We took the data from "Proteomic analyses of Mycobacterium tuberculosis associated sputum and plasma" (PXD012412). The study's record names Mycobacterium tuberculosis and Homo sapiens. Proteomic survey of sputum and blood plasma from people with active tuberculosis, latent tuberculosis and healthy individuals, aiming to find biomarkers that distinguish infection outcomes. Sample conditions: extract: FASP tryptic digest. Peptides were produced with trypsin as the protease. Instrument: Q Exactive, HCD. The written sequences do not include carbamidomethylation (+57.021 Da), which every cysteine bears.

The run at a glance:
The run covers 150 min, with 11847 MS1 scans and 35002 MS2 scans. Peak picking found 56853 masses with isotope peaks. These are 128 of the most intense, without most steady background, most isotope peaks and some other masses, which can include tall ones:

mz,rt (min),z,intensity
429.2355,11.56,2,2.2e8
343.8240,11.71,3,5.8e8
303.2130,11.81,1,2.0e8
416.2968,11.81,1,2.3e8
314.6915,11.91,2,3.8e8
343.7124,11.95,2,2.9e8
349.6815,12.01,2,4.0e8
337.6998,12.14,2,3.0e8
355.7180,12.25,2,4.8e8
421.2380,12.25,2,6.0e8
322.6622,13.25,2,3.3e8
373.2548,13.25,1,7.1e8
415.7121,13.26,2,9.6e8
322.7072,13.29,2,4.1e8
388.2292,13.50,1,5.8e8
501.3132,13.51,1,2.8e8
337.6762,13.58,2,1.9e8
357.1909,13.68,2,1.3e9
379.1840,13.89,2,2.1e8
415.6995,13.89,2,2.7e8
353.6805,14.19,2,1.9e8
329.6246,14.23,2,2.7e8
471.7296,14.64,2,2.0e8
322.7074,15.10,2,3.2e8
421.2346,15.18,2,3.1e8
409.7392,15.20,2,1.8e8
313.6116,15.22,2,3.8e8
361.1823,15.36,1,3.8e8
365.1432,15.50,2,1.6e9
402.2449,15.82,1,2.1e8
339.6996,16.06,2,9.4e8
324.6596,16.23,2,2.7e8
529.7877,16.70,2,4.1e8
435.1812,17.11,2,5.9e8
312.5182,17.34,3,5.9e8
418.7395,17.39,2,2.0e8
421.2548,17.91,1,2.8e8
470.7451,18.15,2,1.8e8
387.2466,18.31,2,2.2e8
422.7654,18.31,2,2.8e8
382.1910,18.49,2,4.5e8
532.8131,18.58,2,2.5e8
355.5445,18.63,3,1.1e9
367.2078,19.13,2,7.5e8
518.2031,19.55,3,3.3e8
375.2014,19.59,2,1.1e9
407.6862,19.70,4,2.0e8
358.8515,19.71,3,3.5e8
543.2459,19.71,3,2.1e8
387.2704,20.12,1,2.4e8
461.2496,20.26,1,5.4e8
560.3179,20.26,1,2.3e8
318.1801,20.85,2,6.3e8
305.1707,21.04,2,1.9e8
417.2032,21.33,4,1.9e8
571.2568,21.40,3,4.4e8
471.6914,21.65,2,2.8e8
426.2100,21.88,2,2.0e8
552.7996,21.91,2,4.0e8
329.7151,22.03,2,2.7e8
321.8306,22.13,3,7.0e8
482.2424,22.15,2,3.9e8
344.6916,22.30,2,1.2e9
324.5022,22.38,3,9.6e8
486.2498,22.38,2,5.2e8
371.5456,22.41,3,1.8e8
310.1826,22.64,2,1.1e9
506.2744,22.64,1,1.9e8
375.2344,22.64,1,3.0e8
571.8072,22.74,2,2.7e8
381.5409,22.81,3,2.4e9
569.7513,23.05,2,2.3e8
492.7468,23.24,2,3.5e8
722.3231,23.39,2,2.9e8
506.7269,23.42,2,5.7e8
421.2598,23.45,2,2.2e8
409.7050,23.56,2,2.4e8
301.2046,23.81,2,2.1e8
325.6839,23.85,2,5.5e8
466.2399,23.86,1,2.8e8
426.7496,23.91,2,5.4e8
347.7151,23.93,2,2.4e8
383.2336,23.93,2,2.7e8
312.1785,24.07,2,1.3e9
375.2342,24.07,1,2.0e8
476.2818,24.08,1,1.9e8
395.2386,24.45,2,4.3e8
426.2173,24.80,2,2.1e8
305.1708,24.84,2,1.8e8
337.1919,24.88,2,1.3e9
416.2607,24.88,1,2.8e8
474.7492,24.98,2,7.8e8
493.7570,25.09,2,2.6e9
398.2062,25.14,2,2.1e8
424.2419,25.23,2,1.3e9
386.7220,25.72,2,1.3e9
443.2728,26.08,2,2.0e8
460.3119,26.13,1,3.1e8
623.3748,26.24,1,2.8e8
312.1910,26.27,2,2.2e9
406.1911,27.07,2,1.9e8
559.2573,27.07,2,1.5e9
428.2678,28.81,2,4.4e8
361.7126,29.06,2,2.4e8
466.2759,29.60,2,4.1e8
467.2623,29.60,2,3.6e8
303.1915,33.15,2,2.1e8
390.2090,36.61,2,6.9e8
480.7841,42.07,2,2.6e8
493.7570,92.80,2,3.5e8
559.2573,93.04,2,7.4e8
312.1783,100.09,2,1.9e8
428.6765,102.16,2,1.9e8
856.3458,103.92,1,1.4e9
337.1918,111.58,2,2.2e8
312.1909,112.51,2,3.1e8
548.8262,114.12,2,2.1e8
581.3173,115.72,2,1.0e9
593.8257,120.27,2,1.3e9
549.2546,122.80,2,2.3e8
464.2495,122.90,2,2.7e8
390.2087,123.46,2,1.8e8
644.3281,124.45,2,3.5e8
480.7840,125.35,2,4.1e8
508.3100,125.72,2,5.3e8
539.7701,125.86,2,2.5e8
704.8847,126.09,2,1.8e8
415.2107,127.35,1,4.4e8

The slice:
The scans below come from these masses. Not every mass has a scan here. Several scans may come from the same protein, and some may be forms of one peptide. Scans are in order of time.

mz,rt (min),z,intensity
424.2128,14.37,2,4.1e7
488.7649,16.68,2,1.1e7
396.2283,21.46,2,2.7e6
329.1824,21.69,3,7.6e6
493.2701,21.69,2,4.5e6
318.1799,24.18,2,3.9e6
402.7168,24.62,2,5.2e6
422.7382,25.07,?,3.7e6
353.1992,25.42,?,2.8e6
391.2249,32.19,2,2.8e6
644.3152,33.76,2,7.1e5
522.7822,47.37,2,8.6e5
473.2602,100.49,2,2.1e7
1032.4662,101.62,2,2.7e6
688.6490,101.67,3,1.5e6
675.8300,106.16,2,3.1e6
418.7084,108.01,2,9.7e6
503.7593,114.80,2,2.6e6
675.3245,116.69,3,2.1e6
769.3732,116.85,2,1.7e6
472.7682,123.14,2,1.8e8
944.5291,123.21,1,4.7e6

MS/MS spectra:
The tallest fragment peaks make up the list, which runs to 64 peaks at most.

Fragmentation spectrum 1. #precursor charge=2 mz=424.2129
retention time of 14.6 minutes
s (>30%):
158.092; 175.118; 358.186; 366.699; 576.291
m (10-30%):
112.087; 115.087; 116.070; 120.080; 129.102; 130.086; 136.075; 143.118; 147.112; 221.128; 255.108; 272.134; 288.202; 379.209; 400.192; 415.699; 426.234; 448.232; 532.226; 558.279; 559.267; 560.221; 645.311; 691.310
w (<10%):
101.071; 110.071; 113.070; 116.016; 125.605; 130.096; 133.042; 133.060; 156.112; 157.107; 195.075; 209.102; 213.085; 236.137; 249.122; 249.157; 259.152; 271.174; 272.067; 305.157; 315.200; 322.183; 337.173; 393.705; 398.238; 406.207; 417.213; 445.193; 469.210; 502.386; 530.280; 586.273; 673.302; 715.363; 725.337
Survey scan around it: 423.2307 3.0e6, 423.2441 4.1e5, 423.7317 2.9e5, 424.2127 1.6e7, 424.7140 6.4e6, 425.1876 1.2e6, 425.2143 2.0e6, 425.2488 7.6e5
Proposed peptide: RACGDLR (80%); alternatively RCGAVER (5%)
From: E3 ubiquitin-protein ligase TRIM56 (TRIM56, Q9BRZ2), if the peptide is right
Assignments under the best match: 175.118: y1; 288.202: y2; 691.310: y6; 445.193: b4; 560.221: b5; 673.302: b6; 157.107: y1-H2O; 158.092: y1-NH3; 271.174: y2-NH3; 532.226: a5; 645.311: a6; 415.699: parent-NH3++; 112.087: imm R-NH3; 133.042: imm C(cam)

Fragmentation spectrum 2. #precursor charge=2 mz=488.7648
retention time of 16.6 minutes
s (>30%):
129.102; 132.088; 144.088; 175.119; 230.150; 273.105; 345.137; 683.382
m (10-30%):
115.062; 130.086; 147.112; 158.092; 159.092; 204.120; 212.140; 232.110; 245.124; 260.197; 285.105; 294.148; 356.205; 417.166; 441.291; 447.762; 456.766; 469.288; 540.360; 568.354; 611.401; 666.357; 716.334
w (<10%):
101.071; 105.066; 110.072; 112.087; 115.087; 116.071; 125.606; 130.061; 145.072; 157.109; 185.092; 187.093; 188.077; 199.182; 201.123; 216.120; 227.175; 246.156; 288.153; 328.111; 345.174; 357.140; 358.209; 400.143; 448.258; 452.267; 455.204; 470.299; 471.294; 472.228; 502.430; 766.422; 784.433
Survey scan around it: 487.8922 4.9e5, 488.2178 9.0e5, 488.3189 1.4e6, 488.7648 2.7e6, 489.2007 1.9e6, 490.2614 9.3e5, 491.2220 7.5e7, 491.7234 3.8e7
Proposed peptide: RAQLVDM[+15.9949]K (99%)
From: Fibrinogen alpha chain (FGA, P02671)
Assignments: 147.112: y1; 294.148: y2; 356.205: b3; 469.288: b4; 568.354: b5; 683.382: b6; 129.102: y1-H2O; 130.086: y1-NH3; 230.150: y2-CH4SO; 345.174: y3-CH4SO; 666.357: b6-NH3; 766.422: b7-CH4SO; 441.291: a4; 540.360: a5; 456.766: parent-CH4SO++; 101.071: imm Q; 112.087: imm R-NH3

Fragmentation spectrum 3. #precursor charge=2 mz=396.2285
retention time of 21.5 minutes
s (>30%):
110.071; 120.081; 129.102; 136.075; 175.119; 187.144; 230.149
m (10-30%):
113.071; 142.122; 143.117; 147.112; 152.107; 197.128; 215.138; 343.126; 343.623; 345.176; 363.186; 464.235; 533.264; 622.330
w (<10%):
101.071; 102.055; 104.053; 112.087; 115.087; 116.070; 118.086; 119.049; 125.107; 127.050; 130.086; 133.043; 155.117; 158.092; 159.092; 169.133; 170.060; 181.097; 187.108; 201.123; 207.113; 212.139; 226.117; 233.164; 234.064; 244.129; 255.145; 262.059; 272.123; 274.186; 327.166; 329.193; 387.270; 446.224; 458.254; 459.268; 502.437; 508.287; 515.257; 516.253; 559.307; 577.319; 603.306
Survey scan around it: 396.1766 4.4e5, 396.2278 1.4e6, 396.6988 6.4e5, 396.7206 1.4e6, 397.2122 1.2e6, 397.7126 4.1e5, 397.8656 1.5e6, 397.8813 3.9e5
Proposed peptide: TKESLGR as its M+1 isotope (40%)
From: Complement C2 (C2, P06681), if the peptide is right
Assignments: 175.119: y1; 230.149: b2; 446.224: b4; 559.307: b5; 158.092: y1-NH3; 212.139: b2-H2O; 102.055: imm E; 112.087: imm R-NH3

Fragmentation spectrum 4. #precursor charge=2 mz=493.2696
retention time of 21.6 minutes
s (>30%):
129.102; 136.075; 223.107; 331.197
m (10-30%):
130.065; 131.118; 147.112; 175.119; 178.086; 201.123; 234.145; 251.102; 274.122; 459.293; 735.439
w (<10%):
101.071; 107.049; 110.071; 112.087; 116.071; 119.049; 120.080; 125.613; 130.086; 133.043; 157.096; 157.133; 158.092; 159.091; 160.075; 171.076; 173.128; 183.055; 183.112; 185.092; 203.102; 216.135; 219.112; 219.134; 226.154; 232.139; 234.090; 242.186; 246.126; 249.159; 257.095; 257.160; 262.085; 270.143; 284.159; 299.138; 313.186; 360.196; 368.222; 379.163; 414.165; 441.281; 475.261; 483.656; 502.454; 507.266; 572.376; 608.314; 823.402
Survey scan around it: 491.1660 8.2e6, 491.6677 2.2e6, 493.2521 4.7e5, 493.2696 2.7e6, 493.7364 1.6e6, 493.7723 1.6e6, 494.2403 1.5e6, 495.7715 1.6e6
Proposed peptide: SYYLKPSK (99%)
From: Protein NipSnap homolog 3A (NIPSNAP3A, Q9UFN0)
Assignments: 147.112: y1; 234.145: y2; 331.197: y3; 459.293: y4; 572.376: y5; 735.439: y6; 368.222: y6++; 251.102: b2; 414.165: b3; 129.102: y1-H2O; 130.086: y1-NH3; 216.135: y2-H2O; 313.186: y3-H2O; 441.281: y4-H2O; 223.107: a2; 157.096: internal PS-CO; 185.092: internal PS; 226.154: internal KP; 242.186: internal LK; 136.075: imm Y

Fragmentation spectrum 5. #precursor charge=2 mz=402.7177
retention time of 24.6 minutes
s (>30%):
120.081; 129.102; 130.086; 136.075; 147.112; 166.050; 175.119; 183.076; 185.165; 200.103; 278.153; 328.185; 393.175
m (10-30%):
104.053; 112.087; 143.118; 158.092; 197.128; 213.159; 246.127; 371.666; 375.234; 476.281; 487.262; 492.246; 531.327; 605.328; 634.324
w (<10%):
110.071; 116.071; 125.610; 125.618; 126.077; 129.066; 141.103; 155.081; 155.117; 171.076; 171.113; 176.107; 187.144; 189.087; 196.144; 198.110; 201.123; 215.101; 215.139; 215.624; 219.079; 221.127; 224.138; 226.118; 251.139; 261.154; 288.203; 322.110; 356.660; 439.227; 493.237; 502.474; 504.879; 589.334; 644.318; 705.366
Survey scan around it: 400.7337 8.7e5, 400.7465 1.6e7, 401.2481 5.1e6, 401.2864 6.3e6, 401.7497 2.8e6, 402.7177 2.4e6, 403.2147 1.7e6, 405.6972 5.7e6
Proposed peptide: AQLVDMK (98%)
From: Fibrinogen alpha chain (FGA, P02671)
Assignments: 147.112: y1; 278.153: y2; 393.175: y3; 492.246: y4; 605.328: y5; 200.103: b2; 129.102: y1-H2O; 130.086: y1-NH3; 183.076: b2-NH3; 328.185: internal LVD; 104.053: imm M

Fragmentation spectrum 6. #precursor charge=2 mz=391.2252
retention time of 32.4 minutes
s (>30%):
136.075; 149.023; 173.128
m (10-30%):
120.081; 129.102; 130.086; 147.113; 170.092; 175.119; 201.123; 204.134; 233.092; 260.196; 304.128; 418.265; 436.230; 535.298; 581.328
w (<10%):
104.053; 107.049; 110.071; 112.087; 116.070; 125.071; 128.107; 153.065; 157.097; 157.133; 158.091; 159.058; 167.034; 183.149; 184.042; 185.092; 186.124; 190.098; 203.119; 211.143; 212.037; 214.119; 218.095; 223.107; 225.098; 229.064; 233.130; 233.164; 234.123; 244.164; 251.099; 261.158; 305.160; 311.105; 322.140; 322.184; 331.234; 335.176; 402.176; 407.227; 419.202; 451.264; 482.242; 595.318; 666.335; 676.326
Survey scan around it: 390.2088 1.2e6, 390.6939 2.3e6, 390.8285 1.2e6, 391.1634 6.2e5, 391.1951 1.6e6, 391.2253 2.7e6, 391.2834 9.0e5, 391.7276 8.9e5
Proposed peptide: SLYSAIK (98%)
From: Annexin A3 (ANXA3, P12429)
Assignments: 147.113: y1; 260.196: y2; 331.234: y3; 418.265: y4; 581.328: y5; 201.123: b2; 129.102: y1-H2O; 130.086: y1-NH3; 173.128: a2; 304.128: internal YSA-H2O; 322.140: internal YSA; 136.075: imm Y

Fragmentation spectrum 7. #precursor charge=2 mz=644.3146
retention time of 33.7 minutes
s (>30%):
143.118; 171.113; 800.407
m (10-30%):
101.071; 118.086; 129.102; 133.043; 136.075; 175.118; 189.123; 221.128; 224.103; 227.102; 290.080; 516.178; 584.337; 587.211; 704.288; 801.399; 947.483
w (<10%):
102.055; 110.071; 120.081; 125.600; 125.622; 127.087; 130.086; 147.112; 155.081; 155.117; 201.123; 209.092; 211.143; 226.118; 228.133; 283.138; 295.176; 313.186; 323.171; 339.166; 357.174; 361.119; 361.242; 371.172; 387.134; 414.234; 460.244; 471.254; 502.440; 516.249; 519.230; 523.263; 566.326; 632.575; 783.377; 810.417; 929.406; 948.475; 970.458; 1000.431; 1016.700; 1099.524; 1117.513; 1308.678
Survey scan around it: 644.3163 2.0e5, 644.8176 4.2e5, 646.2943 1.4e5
Proposed peptide: AVGDKLPECEAV (99%)
From: Haptoglobin (HP, P00738) (or a close relative)
Assignments: 118.086: y1; 189.123: y2; 704.288: y6; 1117.513: y10; 171.113: b2; 228.133: b3; 471.254: b5; 584.337: b6; 970.458: b9; 566.326: b6-H2O; 143.118: a2; 387.134: internal PEC; 414.234: internal GDKL; 587.211: internal PECEA; 102.055: imm E; 133.043: imm C(cam)

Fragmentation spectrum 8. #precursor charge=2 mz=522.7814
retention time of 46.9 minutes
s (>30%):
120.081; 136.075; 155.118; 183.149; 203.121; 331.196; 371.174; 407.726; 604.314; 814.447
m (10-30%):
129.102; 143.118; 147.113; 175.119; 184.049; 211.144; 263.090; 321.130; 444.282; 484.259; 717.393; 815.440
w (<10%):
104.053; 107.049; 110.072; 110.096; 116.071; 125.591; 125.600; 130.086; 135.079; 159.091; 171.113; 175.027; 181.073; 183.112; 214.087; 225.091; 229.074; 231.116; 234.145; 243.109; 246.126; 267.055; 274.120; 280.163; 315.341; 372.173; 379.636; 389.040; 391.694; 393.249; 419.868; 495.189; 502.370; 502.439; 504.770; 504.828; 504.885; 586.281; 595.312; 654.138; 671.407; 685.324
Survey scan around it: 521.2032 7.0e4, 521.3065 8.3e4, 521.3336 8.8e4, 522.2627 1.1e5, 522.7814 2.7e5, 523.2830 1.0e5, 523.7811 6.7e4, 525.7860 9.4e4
Proposed peptide: VMPICLPSK (99%)
From: Haptoglobin (HP, P00738) (or a close relative)
Assignments: 147.113: y1; 234.145: y2; 331.196: y3; 444.282: y4; 604.314: y5; 717.393: y6; 814.447: y7; 407.726: y7++; 231.116: b2; 129.102: y1-H2O; 130.086: y1-NH3; 203.121: a2; 371.174: internal PIC; 484.259: internal PICL; 104.053: imm M

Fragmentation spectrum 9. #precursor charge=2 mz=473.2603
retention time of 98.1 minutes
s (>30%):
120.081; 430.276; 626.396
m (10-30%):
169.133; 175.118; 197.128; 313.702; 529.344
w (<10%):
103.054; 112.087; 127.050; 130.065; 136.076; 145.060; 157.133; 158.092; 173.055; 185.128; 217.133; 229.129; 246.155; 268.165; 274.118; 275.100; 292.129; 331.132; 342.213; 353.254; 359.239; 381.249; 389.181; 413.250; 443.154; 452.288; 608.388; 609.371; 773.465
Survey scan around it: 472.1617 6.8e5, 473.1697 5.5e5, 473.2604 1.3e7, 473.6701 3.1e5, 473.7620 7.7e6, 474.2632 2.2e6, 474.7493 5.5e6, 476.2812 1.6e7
Proposed peptide: N[+0.9840]GFPVALAR (98%)
From: Myeloperoxidase (MPO, P05164)
Assignments: 175.118: y1; 246.155: y2; 359.239: y3; 430.276: y4; 529.344: y5; 626.396: y6; 313.702: y6++; 773.465: y7; 173.055: b2; 158.092: y1-NH3; 229.129: y2-NH3; 342.213: y3-NH3; 413.250: y4-NH3; 609.371: y6-NH3; 145.060: a2; 292.129: a3; 157.133: internal AL-CO; 169.133: internal PV-CO; 185.128: internal AL; 197.128: internal PV; 268.165: internal PVA; 381.249: internal PVAL; 452.288: internal PVALA; 112.087: imm R-NH3; 120.081: imm F

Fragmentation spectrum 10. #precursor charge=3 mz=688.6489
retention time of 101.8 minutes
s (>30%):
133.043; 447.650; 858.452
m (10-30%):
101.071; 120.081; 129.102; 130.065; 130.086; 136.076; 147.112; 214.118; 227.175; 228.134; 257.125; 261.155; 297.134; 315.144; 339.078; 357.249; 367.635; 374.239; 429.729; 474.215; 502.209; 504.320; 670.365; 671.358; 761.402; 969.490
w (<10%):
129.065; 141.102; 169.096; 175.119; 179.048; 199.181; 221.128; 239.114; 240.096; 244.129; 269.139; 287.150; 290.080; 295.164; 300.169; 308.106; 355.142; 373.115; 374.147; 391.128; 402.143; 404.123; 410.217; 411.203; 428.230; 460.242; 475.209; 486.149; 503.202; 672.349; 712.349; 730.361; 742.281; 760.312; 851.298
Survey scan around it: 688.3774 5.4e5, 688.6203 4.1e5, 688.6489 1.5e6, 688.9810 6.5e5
Proposed peptide: VNCETSCVQQPPCFPLK (99%)
From: Myeloperoxidase (MPO, P05164)
Assignments: 147.112: y1; 357.249: y3; 504.320: y4; 761.402: y6; 858.452: y7; 429.729: y7++; 214.118: b2; 374.147: b3; 851.298: b7; 129.102: y1-H2O; 130.086: y1-NH3; 969.490: y8-NH3; 355.142: internal PPC; 373.115: internal CET-H2O; 391.128: internal CET; 404.123: internal NCE; 502.209: internal PPCF; 712.349: internal PPCFPL; 101.071: imm Q; 120.081: imm F; 133.043: imm C(cam)

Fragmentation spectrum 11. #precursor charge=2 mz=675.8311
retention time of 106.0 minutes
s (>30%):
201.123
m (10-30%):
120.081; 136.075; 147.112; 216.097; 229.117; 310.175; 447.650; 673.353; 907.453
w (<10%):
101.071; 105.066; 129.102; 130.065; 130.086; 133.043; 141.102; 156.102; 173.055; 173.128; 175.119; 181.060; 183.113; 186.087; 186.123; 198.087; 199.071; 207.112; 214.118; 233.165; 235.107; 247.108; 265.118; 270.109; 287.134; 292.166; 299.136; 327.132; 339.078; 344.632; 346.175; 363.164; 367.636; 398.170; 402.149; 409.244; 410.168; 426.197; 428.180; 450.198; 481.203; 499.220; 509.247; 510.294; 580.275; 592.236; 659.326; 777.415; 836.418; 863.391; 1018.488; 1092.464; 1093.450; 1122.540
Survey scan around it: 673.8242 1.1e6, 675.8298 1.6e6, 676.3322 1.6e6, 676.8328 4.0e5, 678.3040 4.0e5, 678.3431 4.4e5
Proposed peptide: DISQAYYTVYK (99%)
From: Annexin A3 (ANXA3, P12429)
Assignments: 147.112: y1; 310.175: y2; 409.244: y3; 510.294: y4; 673.353: y5; 836.418: y6; 907.453: y7; 1122.540: y9; 229.117: b2; 129.102: y1-H2O; 130.086: y1-NH3; 292.166: y2-H2O; 1018.488: y8-NH3; 426.197: b4-H2O; 201.123: a2; 198.087: internal SQ-H2O; 207.112: internal AY-CO; 216.097: internal SQ; 235.107: internal AY; 247.108: internal YT-H2O; 265.118: internal YT; 287.134: internal SQA; 299.136: internal YY-CO; 327.132: internal YY; 363.164: internal QAY; 398.170: internal AYY; 410.168: internal YYT-H2O; 428.180: internal YYT; 450.198: internal SQAY; 499.220: internal AYYT; 101.071: imm Q; 136.075: imm Y

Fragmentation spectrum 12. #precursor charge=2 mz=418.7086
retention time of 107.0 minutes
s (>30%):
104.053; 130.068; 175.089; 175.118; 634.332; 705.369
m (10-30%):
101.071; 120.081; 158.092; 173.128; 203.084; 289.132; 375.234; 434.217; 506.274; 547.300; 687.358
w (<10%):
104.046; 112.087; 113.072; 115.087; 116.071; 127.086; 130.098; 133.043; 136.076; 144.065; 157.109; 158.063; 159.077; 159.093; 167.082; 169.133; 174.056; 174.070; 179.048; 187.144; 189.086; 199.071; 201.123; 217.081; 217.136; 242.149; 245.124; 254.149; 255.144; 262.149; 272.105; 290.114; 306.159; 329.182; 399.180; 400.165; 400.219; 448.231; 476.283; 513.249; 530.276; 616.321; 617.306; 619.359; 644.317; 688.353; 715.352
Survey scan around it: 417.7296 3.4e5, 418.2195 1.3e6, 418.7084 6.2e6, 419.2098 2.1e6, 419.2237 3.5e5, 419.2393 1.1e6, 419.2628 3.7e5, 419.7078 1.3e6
Proposed peptide: MASLQMR (99%)
From: Myeloblastin (PRTN3, P24158)
Assignments: 175.118: y1; 306.159: y2; 434.217: y3; 547.300: y4; 634.332: y5; 705.369: y6; 203.084: b2; 290.114: b3; 157.109: y1-H2O; 158.092: y1-NH3; 289.132: y2-NH3; 530.276: y4-NH3; 616.321: y5-H2O; 617.306: y5-NH3; 687.358: y6-H2O; 272.105: b3-H2O; 513.249: b5-H2O; 175.089: a2; 159.077: internal AS; 173.128: internal SL-CO; 201.123: internal SL; 242.149: internal LQ; 329.182: internal SLQ; 400.219: internal ASLQ; 101.071: imm Q; 104.053: imm M; 112.087: imm R-NH3; 159.093: y1-NH3 isotope

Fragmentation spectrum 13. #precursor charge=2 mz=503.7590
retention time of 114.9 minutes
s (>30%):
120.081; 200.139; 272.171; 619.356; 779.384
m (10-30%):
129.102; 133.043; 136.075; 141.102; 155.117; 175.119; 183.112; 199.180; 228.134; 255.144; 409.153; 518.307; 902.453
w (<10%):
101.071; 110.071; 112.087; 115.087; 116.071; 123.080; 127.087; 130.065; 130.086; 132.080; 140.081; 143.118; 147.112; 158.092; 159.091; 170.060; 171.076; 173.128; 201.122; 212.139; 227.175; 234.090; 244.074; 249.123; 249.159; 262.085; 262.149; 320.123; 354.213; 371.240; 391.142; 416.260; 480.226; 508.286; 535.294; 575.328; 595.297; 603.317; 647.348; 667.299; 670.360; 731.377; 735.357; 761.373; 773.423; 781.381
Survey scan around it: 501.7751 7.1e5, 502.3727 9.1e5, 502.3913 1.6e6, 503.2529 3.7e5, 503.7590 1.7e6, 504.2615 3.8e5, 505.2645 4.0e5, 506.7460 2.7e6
Proposed peptide: NICTFVPR (99%)
From: Myeloblastin (PRTN3, P24158)
Assignments: 175.119: y1; 272.171: y2; 371.240: y3; 518.307: y4; 619.356: y5; 779.384: y6; 228.134: b2; 158.092: y1-NH3; 255.144: y2-NH3; 354.213: y3-NH3; 761.373: y6-H2O; 200.139: a2; 234.090: internal CT-CO; 244.074: internal CT-H2O; 249.123: internal TF; 262.085: internal CT; 391.142: internal CTF-H2O; 409.153: internal CTF; 112.087: imm R-NH3; 120.081: imm F; 133.043: imm C(cam)

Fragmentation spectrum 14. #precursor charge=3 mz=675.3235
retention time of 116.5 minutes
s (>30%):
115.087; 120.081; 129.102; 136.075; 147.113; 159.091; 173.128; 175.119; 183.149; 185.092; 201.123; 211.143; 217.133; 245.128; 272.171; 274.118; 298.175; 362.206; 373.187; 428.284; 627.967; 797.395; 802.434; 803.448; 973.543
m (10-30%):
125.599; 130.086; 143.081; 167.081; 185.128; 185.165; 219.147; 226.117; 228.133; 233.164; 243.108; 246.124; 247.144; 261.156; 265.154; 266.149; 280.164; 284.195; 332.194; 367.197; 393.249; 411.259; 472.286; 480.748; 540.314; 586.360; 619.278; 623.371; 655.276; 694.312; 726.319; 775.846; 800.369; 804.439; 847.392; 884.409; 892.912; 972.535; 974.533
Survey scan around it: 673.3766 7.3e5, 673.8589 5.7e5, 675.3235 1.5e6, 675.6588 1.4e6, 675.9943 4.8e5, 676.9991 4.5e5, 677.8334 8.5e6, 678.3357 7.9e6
Proposed peptide: AAPSVTLFPPSSEELQANK with a calcium ion in place of two protons (+37.947 Da); the site is not settled (40%)
From: Immunoglobulin lambda constant 2 (IGLC2, P0DOY2) (or a close relative), if the peptide is right
Assignments: 147.113: y1; 261.156: y2; 332.194: y3; 619.278: y11++; 892.912: y16++; 627.967: y17+++; 143.081: b2; 129.102: y1-H2O; 130.086: y1-NH3; 884.409: y16-NH3++; 115.087: a2; 120.081: imm F

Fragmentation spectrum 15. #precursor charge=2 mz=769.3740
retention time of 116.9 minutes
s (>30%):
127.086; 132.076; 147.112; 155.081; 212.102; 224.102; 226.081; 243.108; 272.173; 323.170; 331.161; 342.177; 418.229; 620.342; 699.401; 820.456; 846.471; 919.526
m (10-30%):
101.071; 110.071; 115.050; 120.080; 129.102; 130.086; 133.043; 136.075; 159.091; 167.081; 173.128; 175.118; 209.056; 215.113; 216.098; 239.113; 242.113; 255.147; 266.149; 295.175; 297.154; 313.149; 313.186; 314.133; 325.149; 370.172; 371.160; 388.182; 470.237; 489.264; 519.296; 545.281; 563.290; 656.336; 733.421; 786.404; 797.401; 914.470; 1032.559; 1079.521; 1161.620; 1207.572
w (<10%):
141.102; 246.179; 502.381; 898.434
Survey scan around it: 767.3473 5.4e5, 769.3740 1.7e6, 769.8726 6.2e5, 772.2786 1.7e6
Proposed peptide: HTGPGILSMANAGPNT (85%)
From: Peptidyl-prolyl cis-trans isomerase A (PPIA, P62937)
Assignments: 331.161: y3; 388.182: y4; 239.113: b2; 563.290: b6; 1079.521: b11; 1207.572: b13; 216.098: y2-H2O; 313.149: y3-H2O; 314.133: y3-NH3; 370.172: y4-H2O; 371.160: y4-NH3; 545.281: b6-H2O; 110.071: imm H

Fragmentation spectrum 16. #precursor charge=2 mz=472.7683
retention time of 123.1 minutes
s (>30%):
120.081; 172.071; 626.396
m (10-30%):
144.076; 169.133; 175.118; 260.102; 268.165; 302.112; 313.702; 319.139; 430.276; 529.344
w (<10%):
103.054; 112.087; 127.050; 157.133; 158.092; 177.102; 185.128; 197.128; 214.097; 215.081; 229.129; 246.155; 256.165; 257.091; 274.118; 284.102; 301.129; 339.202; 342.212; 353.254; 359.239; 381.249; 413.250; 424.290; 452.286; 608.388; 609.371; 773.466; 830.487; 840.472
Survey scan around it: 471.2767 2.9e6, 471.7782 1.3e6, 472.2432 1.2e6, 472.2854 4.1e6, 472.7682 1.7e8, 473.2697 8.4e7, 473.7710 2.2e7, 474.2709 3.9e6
Relative to scan 9, the neutral mass is about 0.98 Da lighter. Shared peaks include scan 9's y1, y2, y3, y4, y5, y6, y6++ and y7. Moved by the same mass: that scan's b2 to 172.071.
Proposed peptide: NGFPVALAR (99%)
From: Myeloperoxidase (MPO, P05164)
Assignments: 175.118: y1; 246.155: y2; 359.239: y3; 430.276: y4; 529.344: y5; 626.396: y6; 313.702: y6++; 773.466: y7; 830.487: y8; 172.071: b2; 319.139: b3; 158.092: y1-NH3; 229.129: y2-NH3; 342.212: y3-NH3; 413.250: y4-NH3; 609.371: y6-NH3; 301.129: b3-H2O; 302.112: b3-NH3; 144.076: a2; 157.133: internal AL-CO; 169.133: internal PV-CO; 185.128: internal AL; 197.128: internal PV; 256.165: internal ALA; 268.165: internal PVA; 381.249: internal PVAL; 452.286: internal PVALA; 112.087: imm R-NH3; 120.081: imm F

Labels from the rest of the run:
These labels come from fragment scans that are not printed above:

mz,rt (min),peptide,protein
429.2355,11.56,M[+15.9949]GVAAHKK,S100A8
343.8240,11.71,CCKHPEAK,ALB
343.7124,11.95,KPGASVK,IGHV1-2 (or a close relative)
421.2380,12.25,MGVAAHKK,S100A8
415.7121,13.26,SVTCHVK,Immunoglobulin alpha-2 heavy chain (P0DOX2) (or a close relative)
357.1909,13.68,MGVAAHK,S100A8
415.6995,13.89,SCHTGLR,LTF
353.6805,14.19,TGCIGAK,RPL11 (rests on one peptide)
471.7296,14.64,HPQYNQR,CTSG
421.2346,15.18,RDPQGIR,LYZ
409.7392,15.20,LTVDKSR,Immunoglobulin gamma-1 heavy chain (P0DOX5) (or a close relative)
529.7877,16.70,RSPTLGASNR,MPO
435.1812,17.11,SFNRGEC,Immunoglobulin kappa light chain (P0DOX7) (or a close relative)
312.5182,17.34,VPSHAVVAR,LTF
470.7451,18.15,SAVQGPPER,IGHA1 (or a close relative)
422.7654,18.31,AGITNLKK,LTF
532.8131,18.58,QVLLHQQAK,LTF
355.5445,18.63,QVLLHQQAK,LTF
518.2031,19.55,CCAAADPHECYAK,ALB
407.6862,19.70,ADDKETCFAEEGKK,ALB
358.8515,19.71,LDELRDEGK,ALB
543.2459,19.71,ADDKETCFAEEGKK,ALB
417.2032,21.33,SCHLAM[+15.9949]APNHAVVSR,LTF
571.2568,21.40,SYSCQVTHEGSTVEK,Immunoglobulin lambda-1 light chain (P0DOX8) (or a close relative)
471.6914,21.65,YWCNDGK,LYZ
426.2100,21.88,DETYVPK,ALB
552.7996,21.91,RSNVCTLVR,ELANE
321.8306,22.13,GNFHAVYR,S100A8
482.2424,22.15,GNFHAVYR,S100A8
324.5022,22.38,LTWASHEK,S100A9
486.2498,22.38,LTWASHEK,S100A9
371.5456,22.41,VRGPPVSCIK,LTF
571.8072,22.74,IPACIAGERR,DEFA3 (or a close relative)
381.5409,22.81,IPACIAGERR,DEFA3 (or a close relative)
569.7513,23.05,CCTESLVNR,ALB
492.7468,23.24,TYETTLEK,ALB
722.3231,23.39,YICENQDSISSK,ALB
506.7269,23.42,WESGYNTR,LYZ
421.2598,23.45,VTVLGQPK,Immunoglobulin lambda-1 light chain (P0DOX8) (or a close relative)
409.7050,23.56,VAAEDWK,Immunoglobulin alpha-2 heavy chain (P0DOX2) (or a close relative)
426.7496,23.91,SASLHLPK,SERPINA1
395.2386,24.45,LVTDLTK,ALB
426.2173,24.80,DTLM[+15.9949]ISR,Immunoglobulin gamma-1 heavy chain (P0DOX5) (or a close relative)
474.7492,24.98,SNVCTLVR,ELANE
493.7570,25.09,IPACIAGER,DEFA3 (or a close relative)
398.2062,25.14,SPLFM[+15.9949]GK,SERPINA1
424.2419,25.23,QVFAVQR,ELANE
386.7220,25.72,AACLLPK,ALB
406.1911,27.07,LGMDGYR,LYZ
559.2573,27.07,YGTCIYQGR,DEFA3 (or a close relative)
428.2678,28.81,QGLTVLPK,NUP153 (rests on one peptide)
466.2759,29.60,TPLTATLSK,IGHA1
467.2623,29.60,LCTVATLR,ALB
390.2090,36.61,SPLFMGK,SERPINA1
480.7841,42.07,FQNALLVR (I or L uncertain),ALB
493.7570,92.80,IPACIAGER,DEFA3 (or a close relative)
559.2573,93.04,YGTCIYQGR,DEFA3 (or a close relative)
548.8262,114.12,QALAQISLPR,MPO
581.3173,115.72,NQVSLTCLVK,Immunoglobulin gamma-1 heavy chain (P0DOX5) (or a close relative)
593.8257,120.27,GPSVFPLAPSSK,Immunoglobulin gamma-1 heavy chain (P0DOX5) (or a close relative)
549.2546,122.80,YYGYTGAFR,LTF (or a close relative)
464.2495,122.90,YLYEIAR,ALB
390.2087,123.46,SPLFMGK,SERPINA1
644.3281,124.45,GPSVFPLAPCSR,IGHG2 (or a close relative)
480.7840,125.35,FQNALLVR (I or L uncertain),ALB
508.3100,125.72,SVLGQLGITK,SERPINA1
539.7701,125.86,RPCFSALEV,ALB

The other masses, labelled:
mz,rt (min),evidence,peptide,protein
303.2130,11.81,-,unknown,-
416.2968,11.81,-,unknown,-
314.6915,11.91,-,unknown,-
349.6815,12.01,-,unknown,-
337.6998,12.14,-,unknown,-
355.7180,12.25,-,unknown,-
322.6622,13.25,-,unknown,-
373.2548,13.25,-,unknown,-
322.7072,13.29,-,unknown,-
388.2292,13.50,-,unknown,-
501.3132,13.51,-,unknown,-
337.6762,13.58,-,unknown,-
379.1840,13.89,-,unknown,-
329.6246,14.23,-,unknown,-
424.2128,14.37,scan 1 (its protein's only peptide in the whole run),RACGDLR (uncertain),"TRIM56, if the peptide is right (rests on one peptide)"
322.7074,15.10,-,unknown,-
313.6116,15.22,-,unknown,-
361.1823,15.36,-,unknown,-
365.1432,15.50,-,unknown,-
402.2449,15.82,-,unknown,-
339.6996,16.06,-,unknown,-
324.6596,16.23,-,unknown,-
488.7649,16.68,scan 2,RAQLVDM[+15.9949]K,FGA
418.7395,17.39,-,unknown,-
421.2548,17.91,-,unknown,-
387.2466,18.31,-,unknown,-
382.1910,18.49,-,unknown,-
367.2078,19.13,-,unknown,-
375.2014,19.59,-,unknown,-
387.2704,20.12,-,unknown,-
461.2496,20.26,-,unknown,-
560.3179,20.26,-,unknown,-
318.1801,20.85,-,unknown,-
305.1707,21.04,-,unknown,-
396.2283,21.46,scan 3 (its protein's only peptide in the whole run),TKESLGR as its M+1 isotope (only a guess),"C2, if the peptide is right (rests on one peptide)"
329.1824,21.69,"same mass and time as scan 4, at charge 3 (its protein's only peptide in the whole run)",SYYLKPSK,NIPSNAP3A (rests on one peptide)
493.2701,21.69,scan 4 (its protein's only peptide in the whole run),SYYLKPSK,NIPSNAP3A (rests on one peptide)
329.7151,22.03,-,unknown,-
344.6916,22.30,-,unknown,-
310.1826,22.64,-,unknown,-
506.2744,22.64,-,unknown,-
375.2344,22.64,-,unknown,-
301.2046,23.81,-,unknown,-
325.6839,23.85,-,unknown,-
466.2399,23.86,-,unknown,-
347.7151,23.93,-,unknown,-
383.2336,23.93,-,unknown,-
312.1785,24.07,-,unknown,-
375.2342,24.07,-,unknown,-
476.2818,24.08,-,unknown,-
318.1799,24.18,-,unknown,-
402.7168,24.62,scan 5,AQLVDMK,FGA
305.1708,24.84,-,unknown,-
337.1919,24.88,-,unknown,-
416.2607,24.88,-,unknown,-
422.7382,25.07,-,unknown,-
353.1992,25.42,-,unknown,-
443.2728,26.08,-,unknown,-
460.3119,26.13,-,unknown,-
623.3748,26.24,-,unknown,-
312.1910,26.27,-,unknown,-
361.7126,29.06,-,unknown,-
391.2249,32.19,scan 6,SLYSAIK,ANXA3
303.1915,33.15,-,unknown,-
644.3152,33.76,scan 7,AVGDKLPECEAV,HP (or a close relative)
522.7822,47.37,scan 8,VMPICLPSK,HP (or a close relative)
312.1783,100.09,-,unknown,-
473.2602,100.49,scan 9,N[+0.9840]GFPVALAR,MPO
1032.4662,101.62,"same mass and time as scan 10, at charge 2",VNCETSCVQQPPCFPLK,MPO
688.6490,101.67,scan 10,VNCETSCVQQPPCFPLK,MPO
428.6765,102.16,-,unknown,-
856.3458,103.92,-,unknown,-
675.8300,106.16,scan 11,DISQAYYTVYK,ANXA3
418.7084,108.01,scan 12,MASLQMR,PRTN3
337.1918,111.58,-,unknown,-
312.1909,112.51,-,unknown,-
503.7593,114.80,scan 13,NICTFVPR,PRTN3
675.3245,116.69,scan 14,AAPSVTLFPPSSEELQANK with a calcium ion in place of two protons (+37.947 Da) (unlocalised) (only a guess),"IGLC2 (or a close relative), if the peptide is right"
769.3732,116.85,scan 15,HTGPGILSMANAGPNT,PPIA
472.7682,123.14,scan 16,NGFPVALAR,MPO
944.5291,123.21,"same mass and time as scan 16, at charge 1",NGFPVALAR,MPO
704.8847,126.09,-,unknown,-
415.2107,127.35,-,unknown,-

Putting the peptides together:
- Scans 2 and 5: 2 peptides of Fibrinogen alpha chain (FGA, P02671). These scans cover residues 160-167 of its 866 residues.
- Scans 6 and 11: 2 peptides of Annexin A3 (ANXA3, P12429). These scans cover residues 127-137 and 298-304 of its 323 residues.
- Scans 7 and 8: 2 peptides of Haptoglobin (HP, P00738). These scans cover residues 137-148 and 262-270 of its 406 residues. Each could also come from a close relative.
- Scans 9, 10 and 16: 2 peptides of Myeloperoxidase (MPO, P05164). These scans cover residues 220-228 and 279-295 of its 745 residues.
- Scans 12 and 13: 2 peptides of Myeloblastin (PRTN3, P24158). These scans cover residues 42-48 and 186-193 of its 256 residues.